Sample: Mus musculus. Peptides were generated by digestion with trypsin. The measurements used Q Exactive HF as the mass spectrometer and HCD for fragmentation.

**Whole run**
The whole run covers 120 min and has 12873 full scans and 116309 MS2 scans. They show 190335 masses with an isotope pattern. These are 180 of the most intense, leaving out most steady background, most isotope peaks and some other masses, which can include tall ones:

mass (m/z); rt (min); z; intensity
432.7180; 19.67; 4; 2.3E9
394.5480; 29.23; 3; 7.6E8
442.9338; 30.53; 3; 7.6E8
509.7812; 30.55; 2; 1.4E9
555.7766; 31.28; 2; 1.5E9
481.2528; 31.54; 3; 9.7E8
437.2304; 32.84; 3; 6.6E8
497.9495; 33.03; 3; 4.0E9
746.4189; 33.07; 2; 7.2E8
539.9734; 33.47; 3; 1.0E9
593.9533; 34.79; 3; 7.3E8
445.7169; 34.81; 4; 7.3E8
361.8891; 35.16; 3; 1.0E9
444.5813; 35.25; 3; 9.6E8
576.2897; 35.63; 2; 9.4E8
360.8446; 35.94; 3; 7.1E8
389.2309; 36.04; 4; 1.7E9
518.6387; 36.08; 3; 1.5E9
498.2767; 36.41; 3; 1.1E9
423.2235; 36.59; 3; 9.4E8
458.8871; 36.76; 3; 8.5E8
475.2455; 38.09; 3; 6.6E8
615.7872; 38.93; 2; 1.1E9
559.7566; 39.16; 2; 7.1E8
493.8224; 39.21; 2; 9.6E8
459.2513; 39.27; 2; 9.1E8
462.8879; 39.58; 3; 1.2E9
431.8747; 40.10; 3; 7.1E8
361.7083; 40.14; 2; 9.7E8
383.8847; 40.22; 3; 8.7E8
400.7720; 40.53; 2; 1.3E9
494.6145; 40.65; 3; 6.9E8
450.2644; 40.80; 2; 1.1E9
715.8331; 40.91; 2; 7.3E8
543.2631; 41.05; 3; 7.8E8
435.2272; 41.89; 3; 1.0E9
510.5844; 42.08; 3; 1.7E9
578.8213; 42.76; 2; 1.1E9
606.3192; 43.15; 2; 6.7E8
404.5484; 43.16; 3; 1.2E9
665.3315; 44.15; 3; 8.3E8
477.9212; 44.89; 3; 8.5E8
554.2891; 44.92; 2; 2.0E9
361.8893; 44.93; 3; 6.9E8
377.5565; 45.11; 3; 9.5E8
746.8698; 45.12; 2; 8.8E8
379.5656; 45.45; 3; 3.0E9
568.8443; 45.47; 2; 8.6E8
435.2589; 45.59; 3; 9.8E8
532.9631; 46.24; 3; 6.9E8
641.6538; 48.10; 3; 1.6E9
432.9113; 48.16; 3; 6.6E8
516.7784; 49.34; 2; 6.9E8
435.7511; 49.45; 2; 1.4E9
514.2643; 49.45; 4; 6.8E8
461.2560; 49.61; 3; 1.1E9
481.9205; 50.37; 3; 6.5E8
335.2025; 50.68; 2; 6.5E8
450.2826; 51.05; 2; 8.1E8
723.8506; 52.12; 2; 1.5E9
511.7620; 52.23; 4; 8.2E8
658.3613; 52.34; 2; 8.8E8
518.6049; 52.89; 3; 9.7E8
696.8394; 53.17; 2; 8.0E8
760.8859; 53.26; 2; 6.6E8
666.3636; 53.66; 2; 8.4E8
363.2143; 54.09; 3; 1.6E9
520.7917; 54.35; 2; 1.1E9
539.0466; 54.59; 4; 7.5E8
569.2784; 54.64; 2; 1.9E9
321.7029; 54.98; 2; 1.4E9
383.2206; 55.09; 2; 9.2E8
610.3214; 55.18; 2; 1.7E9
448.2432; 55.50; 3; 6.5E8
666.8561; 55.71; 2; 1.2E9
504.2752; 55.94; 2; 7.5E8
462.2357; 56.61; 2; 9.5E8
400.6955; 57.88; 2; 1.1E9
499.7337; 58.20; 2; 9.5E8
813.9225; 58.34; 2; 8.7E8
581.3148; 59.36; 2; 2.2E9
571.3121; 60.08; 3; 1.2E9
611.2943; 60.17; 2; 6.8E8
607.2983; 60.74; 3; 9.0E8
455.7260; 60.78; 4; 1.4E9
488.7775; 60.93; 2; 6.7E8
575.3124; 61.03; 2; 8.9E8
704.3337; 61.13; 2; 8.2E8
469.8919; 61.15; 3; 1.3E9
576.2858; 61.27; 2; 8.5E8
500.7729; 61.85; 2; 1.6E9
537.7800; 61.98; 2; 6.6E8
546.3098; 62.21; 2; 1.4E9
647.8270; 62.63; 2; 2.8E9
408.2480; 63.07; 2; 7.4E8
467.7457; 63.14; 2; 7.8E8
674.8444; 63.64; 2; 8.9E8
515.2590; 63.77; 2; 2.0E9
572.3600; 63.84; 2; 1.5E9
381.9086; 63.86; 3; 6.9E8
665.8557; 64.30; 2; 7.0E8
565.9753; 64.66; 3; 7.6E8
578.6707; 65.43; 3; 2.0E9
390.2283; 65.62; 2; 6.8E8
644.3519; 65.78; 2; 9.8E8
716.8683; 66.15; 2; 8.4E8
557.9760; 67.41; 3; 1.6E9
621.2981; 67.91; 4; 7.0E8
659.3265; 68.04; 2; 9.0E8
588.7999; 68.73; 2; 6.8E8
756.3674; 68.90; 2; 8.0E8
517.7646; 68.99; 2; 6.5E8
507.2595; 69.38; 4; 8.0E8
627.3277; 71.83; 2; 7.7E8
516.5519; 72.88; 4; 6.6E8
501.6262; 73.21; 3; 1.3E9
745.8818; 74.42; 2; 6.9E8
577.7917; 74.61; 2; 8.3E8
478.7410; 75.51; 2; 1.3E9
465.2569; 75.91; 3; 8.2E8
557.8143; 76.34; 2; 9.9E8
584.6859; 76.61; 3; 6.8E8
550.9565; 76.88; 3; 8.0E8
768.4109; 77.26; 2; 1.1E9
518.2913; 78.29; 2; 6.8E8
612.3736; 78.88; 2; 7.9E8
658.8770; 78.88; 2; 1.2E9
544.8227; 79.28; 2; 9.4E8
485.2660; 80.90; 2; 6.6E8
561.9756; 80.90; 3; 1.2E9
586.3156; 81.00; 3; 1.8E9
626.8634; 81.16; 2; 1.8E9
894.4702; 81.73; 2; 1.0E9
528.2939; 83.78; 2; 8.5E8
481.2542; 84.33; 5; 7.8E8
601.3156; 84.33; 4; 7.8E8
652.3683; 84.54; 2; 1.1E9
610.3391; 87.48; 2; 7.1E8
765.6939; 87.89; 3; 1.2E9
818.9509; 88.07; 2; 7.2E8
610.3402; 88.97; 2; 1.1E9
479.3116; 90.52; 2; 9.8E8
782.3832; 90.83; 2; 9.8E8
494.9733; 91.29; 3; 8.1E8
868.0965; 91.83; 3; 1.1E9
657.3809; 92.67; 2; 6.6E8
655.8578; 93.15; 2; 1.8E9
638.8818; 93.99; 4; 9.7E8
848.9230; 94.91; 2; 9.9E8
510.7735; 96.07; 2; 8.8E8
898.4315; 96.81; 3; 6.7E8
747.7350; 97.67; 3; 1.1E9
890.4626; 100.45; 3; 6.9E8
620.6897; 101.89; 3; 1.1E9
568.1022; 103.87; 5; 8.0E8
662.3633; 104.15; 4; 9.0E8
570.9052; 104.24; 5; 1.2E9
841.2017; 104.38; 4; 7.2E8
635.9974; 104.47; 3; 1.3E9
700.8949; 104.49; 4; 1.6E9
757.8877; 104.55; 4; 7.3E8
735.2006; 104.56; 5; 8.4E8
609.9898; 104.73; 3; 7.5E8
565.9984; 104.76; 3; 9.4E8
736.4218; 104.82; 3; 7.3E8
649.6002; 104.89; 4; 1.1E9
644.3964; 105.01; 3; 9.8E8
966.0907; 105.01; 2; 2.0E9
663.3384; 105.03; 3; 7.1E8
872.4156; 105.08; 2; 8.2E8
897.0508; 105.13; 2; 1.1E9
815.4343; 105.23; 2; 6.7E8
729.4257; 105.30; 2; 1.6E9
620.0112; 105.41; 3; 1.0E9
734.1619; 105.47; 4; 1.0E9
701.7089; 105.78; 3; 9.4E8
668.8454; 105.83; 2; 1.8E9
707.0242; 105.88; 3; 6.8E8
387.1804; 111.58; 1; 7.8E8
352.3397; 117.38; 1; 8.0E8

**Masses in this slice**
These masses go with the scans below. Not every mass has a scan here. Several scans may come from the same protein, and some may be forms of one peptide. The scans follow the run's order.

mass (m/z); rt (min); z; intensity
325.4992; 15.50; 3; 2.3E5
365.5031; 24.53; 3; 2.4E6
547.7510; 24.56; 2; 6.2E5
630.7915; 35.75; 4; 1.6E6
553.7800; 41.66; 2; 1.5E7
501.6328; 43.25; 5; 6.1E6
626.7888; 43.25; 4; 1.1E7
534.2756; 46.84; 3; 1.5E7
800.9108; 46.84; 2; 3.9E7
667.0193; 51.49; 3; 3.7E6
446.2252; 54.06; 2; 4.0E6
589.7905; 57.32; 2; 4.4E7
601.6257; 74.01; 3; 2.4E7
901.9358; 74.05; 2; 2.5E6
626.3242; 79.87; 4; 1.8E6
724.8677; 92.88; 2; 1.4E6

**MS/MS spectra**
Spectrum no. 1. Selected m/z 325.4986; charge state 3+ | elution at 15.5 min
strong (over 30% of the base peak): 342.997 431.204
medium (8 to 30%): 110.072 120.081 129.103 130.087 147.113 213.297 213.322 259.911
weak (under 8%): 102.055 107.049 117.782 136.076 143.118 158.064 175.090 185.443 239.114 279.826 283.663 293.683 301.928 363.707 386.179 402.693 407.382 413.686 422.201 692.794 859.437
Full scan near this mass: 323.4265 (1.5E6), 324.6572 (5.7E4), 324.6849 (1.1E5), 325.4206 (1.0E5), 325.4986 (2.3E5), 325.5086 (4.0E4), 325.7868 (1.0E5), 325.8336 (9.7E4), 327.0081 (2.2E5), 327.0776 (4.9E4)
Peaks accounted for: no assignments
Call: no peptide assigned

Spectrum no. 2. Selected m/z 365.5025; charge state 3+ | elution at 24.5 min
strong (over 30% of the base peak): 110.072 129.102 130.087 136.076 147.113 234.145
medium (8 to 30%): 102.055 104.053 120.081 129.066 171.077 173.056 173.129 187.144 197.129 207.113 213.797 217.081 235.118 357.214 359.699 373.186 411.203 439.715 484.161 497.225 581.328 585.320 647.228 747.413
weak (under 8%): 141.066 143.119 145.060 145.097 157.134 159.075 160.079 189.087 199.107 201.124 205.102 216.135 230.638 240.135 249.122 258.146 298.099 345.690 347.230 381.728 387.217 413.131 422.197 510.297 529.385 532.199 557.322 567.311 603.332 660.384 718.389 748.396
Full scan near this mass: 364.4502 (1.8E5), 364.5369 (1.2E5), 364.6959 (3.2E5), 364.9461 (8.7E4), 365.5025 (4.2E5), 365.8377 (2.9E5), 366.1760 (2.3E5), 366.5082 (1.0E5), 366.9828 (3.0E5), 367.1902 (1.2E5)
Peaks accounted for:
- 110.072: imm H
- 129.102: y1-H2O
- 130.087: y1-NH3
- 136.076: imm Y
- 145.060: internal-DG-CO
- 147.113: y1
- 173.056: internal-DG
- 173.129: internal-LS-CO
- 189.087: a2
- 201.124: internal-LS
- 216.135: y2-H2O
- 217.081: b2
- 234.145: y2
- 298.099: internal-GCH
- 347.230: y3
- 359.699: y6(2+)
- 411.203: y7(2+)
- 439.715: y8(2+)
- 497.225: y9(2+)
- 510.297: y4
- 581.328: y5
- 718.389: y6
Call: TDGCHAYLSK 0.99

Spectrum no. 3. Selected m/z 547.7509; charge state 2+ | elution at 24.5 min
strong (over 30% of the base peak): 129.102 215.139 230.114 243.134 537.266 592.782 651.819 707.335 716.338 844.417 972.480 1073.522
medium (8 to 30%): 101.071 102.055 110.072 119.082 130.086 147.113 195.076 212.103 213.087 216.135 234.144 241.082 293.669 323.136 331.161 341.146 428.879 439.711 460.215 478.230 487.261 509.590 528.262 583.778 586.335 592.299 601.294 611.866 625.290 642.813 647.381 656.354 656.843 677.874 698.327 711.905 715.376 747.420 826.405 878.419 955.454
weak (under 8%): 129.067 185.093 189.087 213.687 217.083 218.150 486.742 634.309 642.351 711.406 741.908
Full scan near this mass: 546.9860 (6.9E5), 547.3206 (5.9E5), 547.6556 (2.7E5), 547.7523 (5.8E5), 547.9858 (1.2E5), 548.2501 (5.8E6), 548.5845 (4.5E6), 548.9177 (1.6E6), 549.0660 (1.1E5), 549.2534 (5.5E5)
Same neutral mass as scan 2, at another charge and at about the same time. The peaks in common include that scan's b2, y1, y2 and y8(2+).
Peaks accounted for:
- 110.072: imm H
- 129.102: y1-H2O
- 130.086: y1-NH3
- 147.113: y1
- 189.087: a2
- 216.135: y2-H2O
- 217.083: b2
- 234.144: y2
- 439.711: y8(2+)
- 878.419: y8
Call: TDGCHAYLSK 0.90

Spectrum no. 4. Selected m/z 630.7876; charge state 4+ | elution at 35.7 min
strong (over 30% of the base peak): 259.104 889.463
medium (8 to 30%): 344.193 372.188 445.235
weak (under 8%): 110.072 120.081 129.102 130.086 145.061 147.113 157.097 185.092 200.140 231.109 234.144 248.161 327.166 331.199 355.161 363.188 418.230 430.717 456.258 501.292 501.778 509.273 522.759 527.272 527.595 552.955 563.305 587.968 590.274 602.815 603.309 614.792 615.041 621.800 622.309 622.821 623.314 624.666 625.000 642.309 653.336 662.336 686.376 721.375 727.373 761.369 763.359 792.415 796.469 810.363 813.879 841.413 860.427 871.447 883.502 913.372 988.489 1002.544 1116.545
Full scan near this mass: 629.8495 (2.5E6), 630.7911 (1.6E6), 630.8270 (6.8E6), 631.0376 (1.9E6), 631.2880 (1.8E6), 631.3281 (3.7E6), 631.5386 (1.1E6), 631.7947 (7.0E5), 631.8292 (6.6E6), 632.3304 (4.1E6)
Peaks accounted for:
- 110.072: imm H
- 129.102: y1-H2O
- 130.086: y1-NH3
- 147.113: y1
- 157.097: y3-H2O(2+)
- 200.140: a3
- 234.144: y2
- 331.199: y3
- 418.230: y4
- 501.778: b10-H2O(2+)
- 590.274: y6
- 653.336: b13-H2O(2+)
- 662.336: b13(2+)
- 796.469: b8
- 810.363: y8
- 883.502: b9
- 913.372: y9
- 1002.544: b10-H2O
Call: AVGRLEAVSHTSDM[Oxidation]HCGYGDSPSK 0.90
Probable co-eluting peptide: SGNIPAGTTVDTK, charge 2, m/z 630.83; its peaks: b2 145.061, y2 248.161, b3 259.104, y3 363.188, b4 372.188, y5 563.305, y7 721.375, y8 792.415, y9 889.463

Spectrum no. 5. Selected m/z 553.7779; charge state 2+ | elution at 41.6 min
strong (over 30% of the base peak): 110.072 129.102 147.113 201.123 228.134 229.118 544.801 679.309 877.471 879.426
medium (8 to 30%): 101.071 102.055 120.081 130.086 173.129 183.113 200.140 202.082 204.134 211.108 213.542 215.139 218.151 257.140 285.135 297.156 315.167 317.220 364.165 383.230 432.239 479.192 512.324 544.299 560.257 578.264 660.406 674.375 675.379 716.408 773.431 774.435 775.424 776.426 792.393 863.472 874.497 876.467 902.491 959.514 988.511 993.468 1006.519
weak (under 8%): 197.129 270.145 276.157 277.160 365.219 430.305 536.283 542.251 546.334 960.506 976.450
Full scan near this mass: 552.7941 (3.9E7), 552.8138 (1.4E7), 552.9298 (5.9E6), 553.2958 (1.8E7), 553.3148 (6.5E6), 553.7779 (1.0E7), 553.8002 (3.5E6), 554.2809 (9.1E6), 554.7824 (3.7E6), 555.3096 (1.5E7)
Peaks accounted for:
- 129.102: y1-H2O
- 130.086: y1-NH3
- 147.113: y1
- 200.140: a2
- 211.108: b2-NH3
- 228.134: b2
- 297.156: b3-H2O
- 315.167: b3
- 364.165: y3
- 479.192: y4
- 578.264: y5
- 679.309: y6
- 792.393: y7
- 879.426: y8
- 976.450: y9-NH3
- 993.468: y9
Call: INSITVDNCK 0.99
Probable co-eluting peptide: VETTEDLVAK, charge 2, m/z 552.79; its peaks: y2 218.151, b2 229.118, y3 317.220, y4 430.305, b5 560.257, y6 674.375, y7 775.424, y8 876.467

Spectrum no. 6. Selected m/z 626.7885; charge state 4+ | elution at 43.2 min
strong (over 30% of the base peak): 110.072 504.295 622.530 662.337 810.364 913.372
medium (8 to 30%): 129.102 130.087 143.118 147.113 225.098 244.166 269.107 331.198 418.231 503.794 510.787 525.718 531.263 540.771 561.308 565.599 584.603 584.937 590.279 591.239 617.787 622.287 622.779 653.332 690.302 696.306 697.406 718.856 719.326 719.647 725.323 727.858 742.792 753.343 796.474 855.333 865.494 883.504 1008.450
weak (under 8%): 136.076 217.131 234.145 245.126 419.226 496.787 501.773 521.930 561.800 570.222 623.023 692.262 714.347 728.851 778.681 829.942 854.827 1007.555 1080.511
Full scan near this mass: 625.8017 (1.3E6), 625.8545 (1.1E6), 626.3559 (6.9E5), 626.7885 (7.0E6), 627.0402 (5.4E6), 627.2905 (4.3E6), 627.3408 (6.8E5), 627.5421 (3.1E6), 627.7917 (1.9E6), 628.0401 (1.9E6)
Against scan 4, the neutral mass is about 16.00 Da lighter. Recurring here: scan 4's b13(2+), y1, y2, y3, y4, y6, y8 and y9.
Peaks accounted for:
- 110.072: imm H
- 129.102: y1-H2O
- 130.087: y1-NH3
- 136.076: imm Y
- 143.118: a2
- 147.113: y1
- 225.098: internal-SH
- 234.145: y2
- 269.107: internal-MH
- 331.198: y3
- 418.231: y4
- 501.773: b10-H2O(2+)
- 510.787: b10(2+)
- 525.718: y10(2+)
- 531.263: b15(3+)
- 561.308: b11(2+)
- 565.599: b16(3+)
- 570.222: y16(3+)
- 584.603: b17(3+)
- 584.937: b17(3+) M+1
- 590.279: y6
- 591.239: y11(2+)
- 622.287: p-H2O(4+)
- 622.530: p-NH3(4+)
- 622.779: p-NH3(4+) M+1
- 653.332: b13-H2O(2+)
- 662.337: b13(2+)
- 692.262: y13(2+)
- 696.306: b20(3+)
- 697.406: b7
- 718.856: b14-H2O(2+)
- 725.323: b21(3+)
- 727.858: b14(2+)
- 742.792: y14(2+)
- 753.343: y7
- 778.681: y22(3+)
- 796.474: b8
- 810.364: y8
- 854.827: y16(2+)
- 855.333: y16(2+) M+1
- 865.494: b9-H2O
- 883.504: b9
- 913.372: y9
Call: AVGRLEAVSHTSDMHCGYGDSPSK 0.99

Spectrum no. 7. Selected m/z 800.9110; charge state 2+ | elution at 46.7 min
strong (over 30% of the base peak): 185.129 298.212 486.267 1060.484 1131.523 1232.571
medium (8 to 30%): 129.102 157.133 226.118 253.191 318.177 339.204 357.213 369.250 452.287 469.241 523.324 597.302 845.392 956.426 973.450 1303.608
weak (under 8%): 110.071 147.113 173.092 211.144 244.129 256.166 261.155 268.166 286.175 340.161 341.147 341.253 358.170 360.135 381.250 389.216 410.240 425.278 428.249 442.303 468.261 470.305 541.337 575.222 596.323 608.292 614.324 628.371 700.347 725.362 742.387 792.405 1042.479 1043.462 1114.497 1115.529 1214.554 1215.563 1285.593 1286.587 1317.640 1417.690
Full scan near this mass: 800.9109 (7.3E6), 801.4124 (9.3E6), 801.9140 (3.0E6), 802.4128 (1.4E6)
Peaks accounted for:
- 129.102: y1-H2O
- 147.113: y1
- 157.133: a2
- 173.092: internal-AT
- 185.129: b2
- 226.118: internal-QP
- 244.129: y2-NH3
- 261.155: y2
- 268.166: internal-LAT-H2O
- 286.175: internal-LAT
- 298.212: b3
- 318.177: y3
- 340.161: internal-PAGN
- 341.253: a4
- 357.213: internal-LATA
- 360.135: internal-QCQ
- 369.250: b4
- 389.216: y4
- 452.287: b5-H2O
- 469.241: y5-NH3
- 486.267: y5
- 523.324: b6-H2O
- 541.337: b6
- 597.302: y6-NH3
- 614.324: y6
- 628.371: b7
- 725.362: y7-NH3
- 742.387: y7
- 845.392: y8
- 956.426: y9-NH3
- 973.450: y9
- 1042.479: y10-H2O
- 1043.462: y10-NH3
- 1060.484: y10
- 1114.497: y11-NH3
- 1131.523: y11
- 1214.554: y12-H2O
- 1232.571: y12
- 1285.593: y13-H2O
- 1286.587: y13-NH3
- 1303.608: y13
Call: ALLATASQCQQPAGNK 0.99

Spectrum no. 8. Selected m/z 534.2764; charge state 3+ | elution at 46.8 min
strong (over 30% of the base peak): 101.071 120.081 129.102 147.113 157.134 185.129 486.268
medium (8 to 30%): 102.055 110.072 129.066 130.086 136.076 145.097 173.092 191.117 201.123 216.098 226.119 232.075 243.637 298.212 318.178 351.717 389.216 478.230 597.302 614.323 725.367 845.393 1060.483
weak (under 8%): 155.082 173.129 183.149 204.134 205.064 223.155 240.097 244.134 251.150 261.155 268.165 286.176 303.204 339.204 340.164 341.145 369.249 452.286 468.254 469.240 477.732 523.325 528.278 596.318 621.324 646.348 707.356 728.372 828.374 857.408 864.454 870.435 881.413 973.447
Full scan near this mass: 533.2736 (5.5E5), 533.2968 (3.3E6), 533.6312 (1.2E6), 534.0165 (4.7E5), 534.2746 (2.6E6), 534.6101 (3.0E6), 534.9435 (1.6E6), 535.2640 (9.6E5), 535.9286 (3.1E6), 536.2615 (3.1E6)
Same neutral mass as scan 7, in a different charge state and at about the same time. The peaks in common include that scan's y2, y3, y4, y5, y6, y8, y9 and y10.
Peaks accounted for:
- 101.071: imm Q
- 129.066: internal-AG
- 129.102: y1-H2O
- 130.086: y1-NH3
- 145.097: internal-AT-CO
- 147.113: y1
- 155.082: internal-AT-H2O
- 157.134: a2
- 173.092: internal-AT
- 185.129: b2
- 216.098: internal-SQ
- 226.119: internal-QP
- 232.075: internal-QC
- 243.637: y5(2+)
- 261.155: y2
- 268.165: internal-LAT-H2O
- 286.176: internal-LAT
- 298.212: b3
- 318.178: y3
- 340.164: internal-PAGN
- 369.249: b4
- 389.216: y4
- 452.286: b5-H2O
- 469.240: y5-NH3
- 486.268: y5
- 523.325: b6-H2O
- 528.278: p-H2O(3+)
- 597.302: y6-NH3
- 614.323: y6
- 828.374: y8-NH3
- 845.393: y8
- 973.447: y9
- 1060.483: y10
Call: ALLATASQCQQPAGNK 0.99

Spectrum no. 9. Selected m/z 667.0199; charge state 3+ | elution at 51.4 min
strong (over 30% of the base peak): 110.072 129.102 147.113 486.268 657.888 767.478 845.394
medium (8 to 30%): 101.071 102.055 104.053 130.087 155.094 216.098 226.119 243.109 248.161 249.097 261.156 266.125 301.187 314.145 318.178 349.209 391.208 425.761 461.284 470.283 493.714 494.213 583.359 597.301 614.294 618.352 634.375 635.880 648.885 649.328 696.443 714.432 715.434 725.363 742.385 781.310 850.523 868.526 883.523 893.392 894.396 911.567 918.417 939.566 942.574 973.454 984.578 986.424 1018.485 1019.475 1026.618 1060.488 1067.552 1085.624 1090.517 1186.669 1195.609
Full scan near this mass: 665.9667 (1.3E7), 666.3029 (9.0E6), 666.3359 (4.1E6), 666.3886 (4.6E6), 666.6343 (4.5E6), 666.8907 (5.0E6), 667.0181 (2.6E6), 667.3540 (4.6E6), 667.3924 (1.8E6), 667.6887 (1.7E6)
Against scan 7, the neutral mass is about 398.23 Da heavier. Shared peaks include scan 7's y1, y2, y3, y5, y7, y8, y9 and y10. Moved by the same mass: that scan's b2 to 583.359 (b5 here), b3 to 696.443 (b6 here), b4 to 767.478 (b7 here), b6 to 939.566 (b9 here).
Peaks accounted for:
- 101.071: imm Q
- 102.055: imm E
- 129.102: y1-H2O
- 130.087: y1-NH3
- 147.113: y1
- 216.098: internal-SQ
- 226.119: internal-QP
- 243.109: internal-AGN
- 261.156: y2
- 318.178: y3
- 425.761: b8-H2O(2+)
- 461.284: b9-H2O(2+)
- 470.283: b9(2+)
- 486.268: y5
- 583.359: b5
- 597.301: y6-NH3
- 696.443: b6
- 725.363: y7-NH3
- 742.385: y7
- 767.478: b7
- 845.394: y8
- 850.523: b8-H2O
- 868.526: b8
- 911.567: a9
- 939.566: b9
- 973.454: y9
- 1060.488: y10
Call: LERALLATASQCQQPAGNK 0.99

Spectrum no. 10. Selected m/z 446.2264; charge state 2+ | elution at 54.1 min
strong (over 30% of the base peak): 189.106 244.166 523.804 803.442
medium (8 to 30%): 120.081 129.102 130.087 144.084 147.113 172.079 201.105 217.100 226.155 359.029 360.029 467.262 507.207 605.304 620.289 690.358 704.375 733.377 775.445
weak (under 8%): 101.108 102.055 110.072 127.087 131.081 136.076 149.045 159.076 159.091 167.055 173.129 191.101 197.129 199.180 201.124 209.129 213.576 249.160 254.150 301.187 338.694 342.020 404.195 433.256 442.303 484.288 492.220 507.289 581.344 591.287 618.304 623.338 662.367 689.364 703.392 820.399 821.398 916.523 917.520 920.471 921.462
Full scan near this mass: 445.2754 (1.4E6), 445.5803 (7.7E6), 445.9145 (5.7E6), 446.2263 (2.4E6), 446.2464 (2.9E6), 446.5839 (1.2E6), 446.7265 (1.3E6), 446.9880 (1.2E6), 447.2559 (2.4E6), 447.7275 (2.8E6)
Peaks accounted for:
- 101.108: imm K
- 129.102: y1-H2O
- 130.087: y1-NH3
- 131.081: a2
- 147.113: y1
- 159.076: b2
- 226.155: y2-H2O
- 244.166: y2
- 254.150: b3-H2O
- 301.187: y3
- 404.195: y4
- 507.207: y5
- 620.289: y6
- 733.377: y7
- 820.399: y8
Call: ASLLCCGPK 0.99

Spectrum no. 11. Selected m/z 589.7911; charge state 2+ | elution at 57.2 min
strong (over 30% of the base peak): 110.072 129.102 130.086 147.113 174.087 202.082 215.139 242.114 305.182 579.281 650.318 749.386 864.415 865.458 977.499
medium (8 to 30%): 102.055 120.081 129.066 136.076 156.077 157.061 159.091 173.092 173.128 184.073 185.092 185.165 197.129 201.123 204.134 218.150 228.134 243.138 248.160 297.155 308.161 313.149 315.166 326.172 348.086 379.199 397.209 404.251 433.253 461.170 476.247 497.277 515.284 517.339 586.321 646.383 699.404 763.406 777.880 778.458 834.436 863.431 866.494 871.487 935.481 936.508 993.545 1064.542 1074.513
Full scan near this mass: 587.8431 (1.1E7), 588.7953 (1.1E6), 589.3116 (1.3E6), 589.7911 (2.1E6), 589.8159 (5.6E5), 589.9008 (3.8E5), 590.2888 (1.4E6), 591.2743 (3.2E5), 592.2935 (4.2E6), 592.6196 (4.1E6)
Peaks accounted for:
- 102.055: imm E
- 129.102: y1-H2O
- 130.086: y1-NH3
- 147.113: y1
- 174.087: a2
- 184.073: b2-H2O
- 201.123: y2-NH3
- 202.082: b2
- 218.150: y2
- 297.155: b3-H2O
- 305.182: y3
- 315.166: b3
- 348.086: internal-DCE
- 404.251: y4
- 461.170: internal-LDCE
- 517.339: y5
- 646.383: y6
- 749.386: y7
- 864.415: y8
- 977.499: y9
Call: NSLDCEIVSAK 0.99

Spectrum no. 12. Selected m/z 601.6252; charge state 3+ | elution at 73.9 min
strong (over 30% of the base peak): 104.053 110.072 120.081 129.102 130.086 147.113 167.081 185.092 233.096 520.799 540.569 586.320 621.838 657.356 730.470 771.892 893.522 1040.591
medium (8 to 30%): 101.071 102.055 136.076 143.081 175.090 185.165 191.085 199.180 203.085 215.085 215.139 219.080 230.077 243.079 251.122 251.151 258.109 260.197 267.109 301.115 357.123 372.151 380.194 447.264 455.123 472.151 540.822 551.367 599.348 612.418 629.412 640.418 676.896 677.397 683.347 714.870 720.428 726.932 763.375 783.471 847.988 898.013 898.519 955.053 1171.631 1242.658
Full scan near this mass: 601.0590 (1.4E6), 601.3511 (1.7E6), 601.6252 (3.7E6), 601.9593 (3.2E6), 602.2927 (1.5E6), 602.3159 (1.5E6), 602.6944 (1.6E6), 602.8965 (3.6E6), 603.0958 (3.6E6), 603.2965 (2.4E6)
Peaks accounted for:
- 102.055: a1
- 104.053: imm M
- 120.081: imm F
- 129.102: y1-H2O
- 130.086: y1-NH3
- 136.076: imm Y
- 143.081: internal-AA
- 147.113: y1
- 175.090: internal-AM-CO
- 203.085: internal-AM
- 230.077: internal-ND
- 233.096: a2
- 243.079: b2-H2O
- 258.109: internal-DAA
- 260.197: y2
- 301.115: internal-NDA
- 357.123: b3-H2O
- 372.151: internal-NDAA
- 447.264: y7(2+)
- 472.151: b4-H2O
- 520.799: y8(2+)
- 586.320: y9(2+)
- 621.838: y10(2+)
- 629.412: y5
- 657.356: y11(2+)
- 714.870: y12(2+)
- 763.375: y13-NH3(2+)
- 771.892: y13(2+)
- 893.522: y7
- 1040.591: y8
- 1171.631: y9
- 1242.658: y10
Call: EMNDAAMFYTNRVLK 0.99

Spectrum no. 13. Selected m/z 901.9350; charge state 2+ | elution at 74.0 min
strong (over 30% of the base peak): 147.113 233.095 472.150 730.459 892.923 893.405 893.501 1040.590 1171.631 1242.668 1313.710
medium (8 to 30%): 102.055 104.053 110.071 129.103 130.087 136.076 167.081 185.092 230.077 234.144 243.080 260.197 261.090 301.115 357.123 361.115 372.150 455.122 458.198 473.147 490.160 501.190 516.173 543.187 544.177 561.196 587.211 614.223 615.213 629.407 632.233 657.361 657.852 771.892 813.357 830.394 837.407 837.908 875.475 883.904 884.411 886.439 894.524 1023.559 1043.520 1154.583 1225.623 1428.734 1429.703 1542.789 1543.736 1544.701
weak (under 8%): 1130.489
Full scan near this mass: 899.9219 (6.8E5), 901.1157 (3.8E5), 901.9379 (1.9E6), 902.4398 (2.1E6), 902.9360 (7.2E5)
The same neutral mass as scan 12, at another charge and at about the same time. Shared peaks include scan 12's y1, y2, y5, y8, y9, y10, y11(2+) and y13(2+).
Peaks accounted for:
- 102.055: a1
- 104.053: imm M
- 129.103: y1-H2O
- 130.087: y1-NH3
- 136.076: imm Y
- 147.113: y1
- 230.077: internal-ND
- 233.095: a2
- 243.080: b2-H2O
- 260.197: y2
- 261.090: b2
- 301.115: internal-NDA
- 357.123: b3-H2O
- 361.115: internal-MND
- 372.150: internal-NDAA
- 472.150: b4-H2O
- 490.160: b4
- 543.187: b5-H2O
- 544.177: b5-NH3
- 561.196: b5
- 614.223: b6-H2O
- 615.213: b6-NH3
- 629.407: y5
- 632.233: b6
- 657.361: y11(2+)
- 730.459: y6
- 771.892: y13(2+)
- 837.407: y14(2+)
- 837.908: y14(2+) M+1
- 892.923: p-H2O(2+)
- 1023.559: y8-NH3
- 1040.590: y8
- 1171.631: y9
- 1242.668: y10
- 1313.710: y11
- 1428.734: y12
- 1542.789: y13
Call: EMNDAAMFYTNRVLK 0.99

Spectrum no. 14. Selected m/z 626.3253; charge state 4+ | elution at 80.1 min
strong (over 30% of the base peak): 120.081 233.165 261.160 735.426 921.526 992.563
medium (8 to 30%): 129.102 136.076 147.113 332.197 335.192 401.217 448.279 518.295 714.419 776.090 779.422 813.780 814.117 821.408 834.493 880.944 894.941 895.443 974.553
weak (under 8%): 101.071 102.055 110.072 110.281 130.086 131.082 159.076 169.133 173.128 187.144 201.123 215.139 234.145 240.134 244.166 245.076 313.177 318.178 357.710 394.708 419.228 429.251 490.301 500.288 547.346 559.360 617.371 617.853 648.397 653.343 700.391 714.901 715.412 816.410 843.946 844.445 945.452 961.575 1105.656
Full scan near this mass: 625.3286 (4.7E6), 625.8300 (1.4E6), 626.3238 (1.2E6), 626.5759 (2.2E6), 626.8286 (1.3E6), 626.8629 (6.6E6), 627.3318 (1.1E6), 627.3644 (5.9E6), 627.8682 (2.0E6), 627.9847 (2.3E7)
Peaks accounted for:
- 102.055: imm E
- 120.081: imm F
- 129.102: y1-H2O
- 130.086: y1-NH3
- 131.082: y2(2+)
- 136.076: imm Y
- 147.113: y1
- 261.160: y2
- 318.178: y3
- 357.710: y7(2+)
- 500.288: y5-H2O
- 518.295: y5
- 617.371: y6
- 653.343: b5
- 714.419: y7
- 714.901: y13(2+)
- 779.422: y14(2+)
- 816.410: b6
- 821.408: b13(2+)
- 843.946: y15(2+)
- 844.445: y8-NH3
- 894.941: b14(2+)
- 895.443: b14(2+) M+1
- 945.452: b7
Call: YGRLYYEESLRPNFPVSIGNK 0.99
Probable co-eluting peptide: FLASVSTVLTSK, charge 2, m/z 626.86; its peaks: y2 234.145, b3 332.197, y3 335.192, b4 419.228, y4 448.279, y5 547.346, y6 648.397, y7 735.426, y8 834.493, y9 921.526, y10 992.563, y11 1105.656

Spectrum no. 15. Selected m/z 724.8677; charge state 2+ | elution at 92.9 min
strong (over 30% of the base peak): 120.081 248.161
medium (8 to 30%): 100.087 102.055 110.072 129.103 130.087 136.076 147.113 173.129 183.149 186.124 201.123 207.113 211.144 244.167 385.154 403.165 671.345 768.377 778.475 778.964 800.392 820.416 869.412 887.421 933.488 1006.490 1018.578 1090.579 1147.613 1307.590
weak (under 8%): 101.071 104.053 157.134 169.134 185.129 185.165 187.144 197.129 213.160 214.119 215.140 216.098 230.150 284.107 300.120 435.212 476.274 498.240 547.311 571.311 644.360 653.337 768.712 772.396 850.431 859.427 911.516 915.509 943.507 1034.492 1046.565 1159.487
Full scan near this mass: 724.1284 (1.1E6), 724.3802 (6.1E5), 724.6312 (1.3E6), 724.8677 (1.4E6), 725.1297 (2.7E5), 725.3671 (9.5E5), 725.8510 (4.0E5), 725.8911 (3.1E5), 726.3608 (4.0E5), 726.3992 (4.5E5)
Peaks accounted for: no assignments
Call: no peptide assigned

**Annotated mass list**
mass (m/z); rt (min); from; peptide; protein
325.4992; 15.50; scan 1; unknown; -
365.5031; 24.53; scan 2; TDGCHAYLSK; Cap1
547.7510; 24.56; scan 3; TDGCHAYLSK; Cap1
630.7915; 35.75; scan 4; AVGRLEAVSHTSDM[Oxidation]HCGYGDSPSK; Cap1
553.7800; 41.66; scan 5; INSITVDNCK; Cap1
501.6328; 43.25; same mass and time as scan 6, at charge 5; AVGRLEAVSHTSDMHCGYGDSPSK; Cap1
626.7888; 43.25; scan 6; AVGRLEAVSHTSDMHCGYGDSPSK; Cap1
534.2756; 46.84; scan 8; ALLATASQCQQPAGNK; Cap1
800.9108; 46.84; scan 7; ALLATASQCQQPAGNK; Cap1
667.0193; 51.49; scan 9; LERALLATASQCQQPAGNK; Cap1
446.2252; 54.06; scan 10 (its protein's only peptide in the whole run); ASLLCCGPK; Rnasek (rests on one peptide)
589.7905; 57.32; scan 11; NSLDCEIVSAK; Cap1
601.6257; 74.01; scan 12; EMNDAAMFYTNRVLK; Cap1
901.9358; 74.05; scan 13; EMNDAAMFYTNRVLK; Cap1
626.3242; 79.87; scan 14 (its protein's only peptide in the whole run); YGRLYYEESLRPNFPVSIGNK; Cfh (rests on one peptide)
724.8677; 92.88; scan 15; unknown; -

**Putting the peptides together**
- Scans 2, 3, 4, 5, 6, 7, 8, 9, 11, 12 and 13: 7 peptides of Adenylyl cyclase-associated protein 1 (Cap1, P40124). These scans cover residues 14-37, 81-99, 155-169, 366-375 and 412-432 of its 474 residues.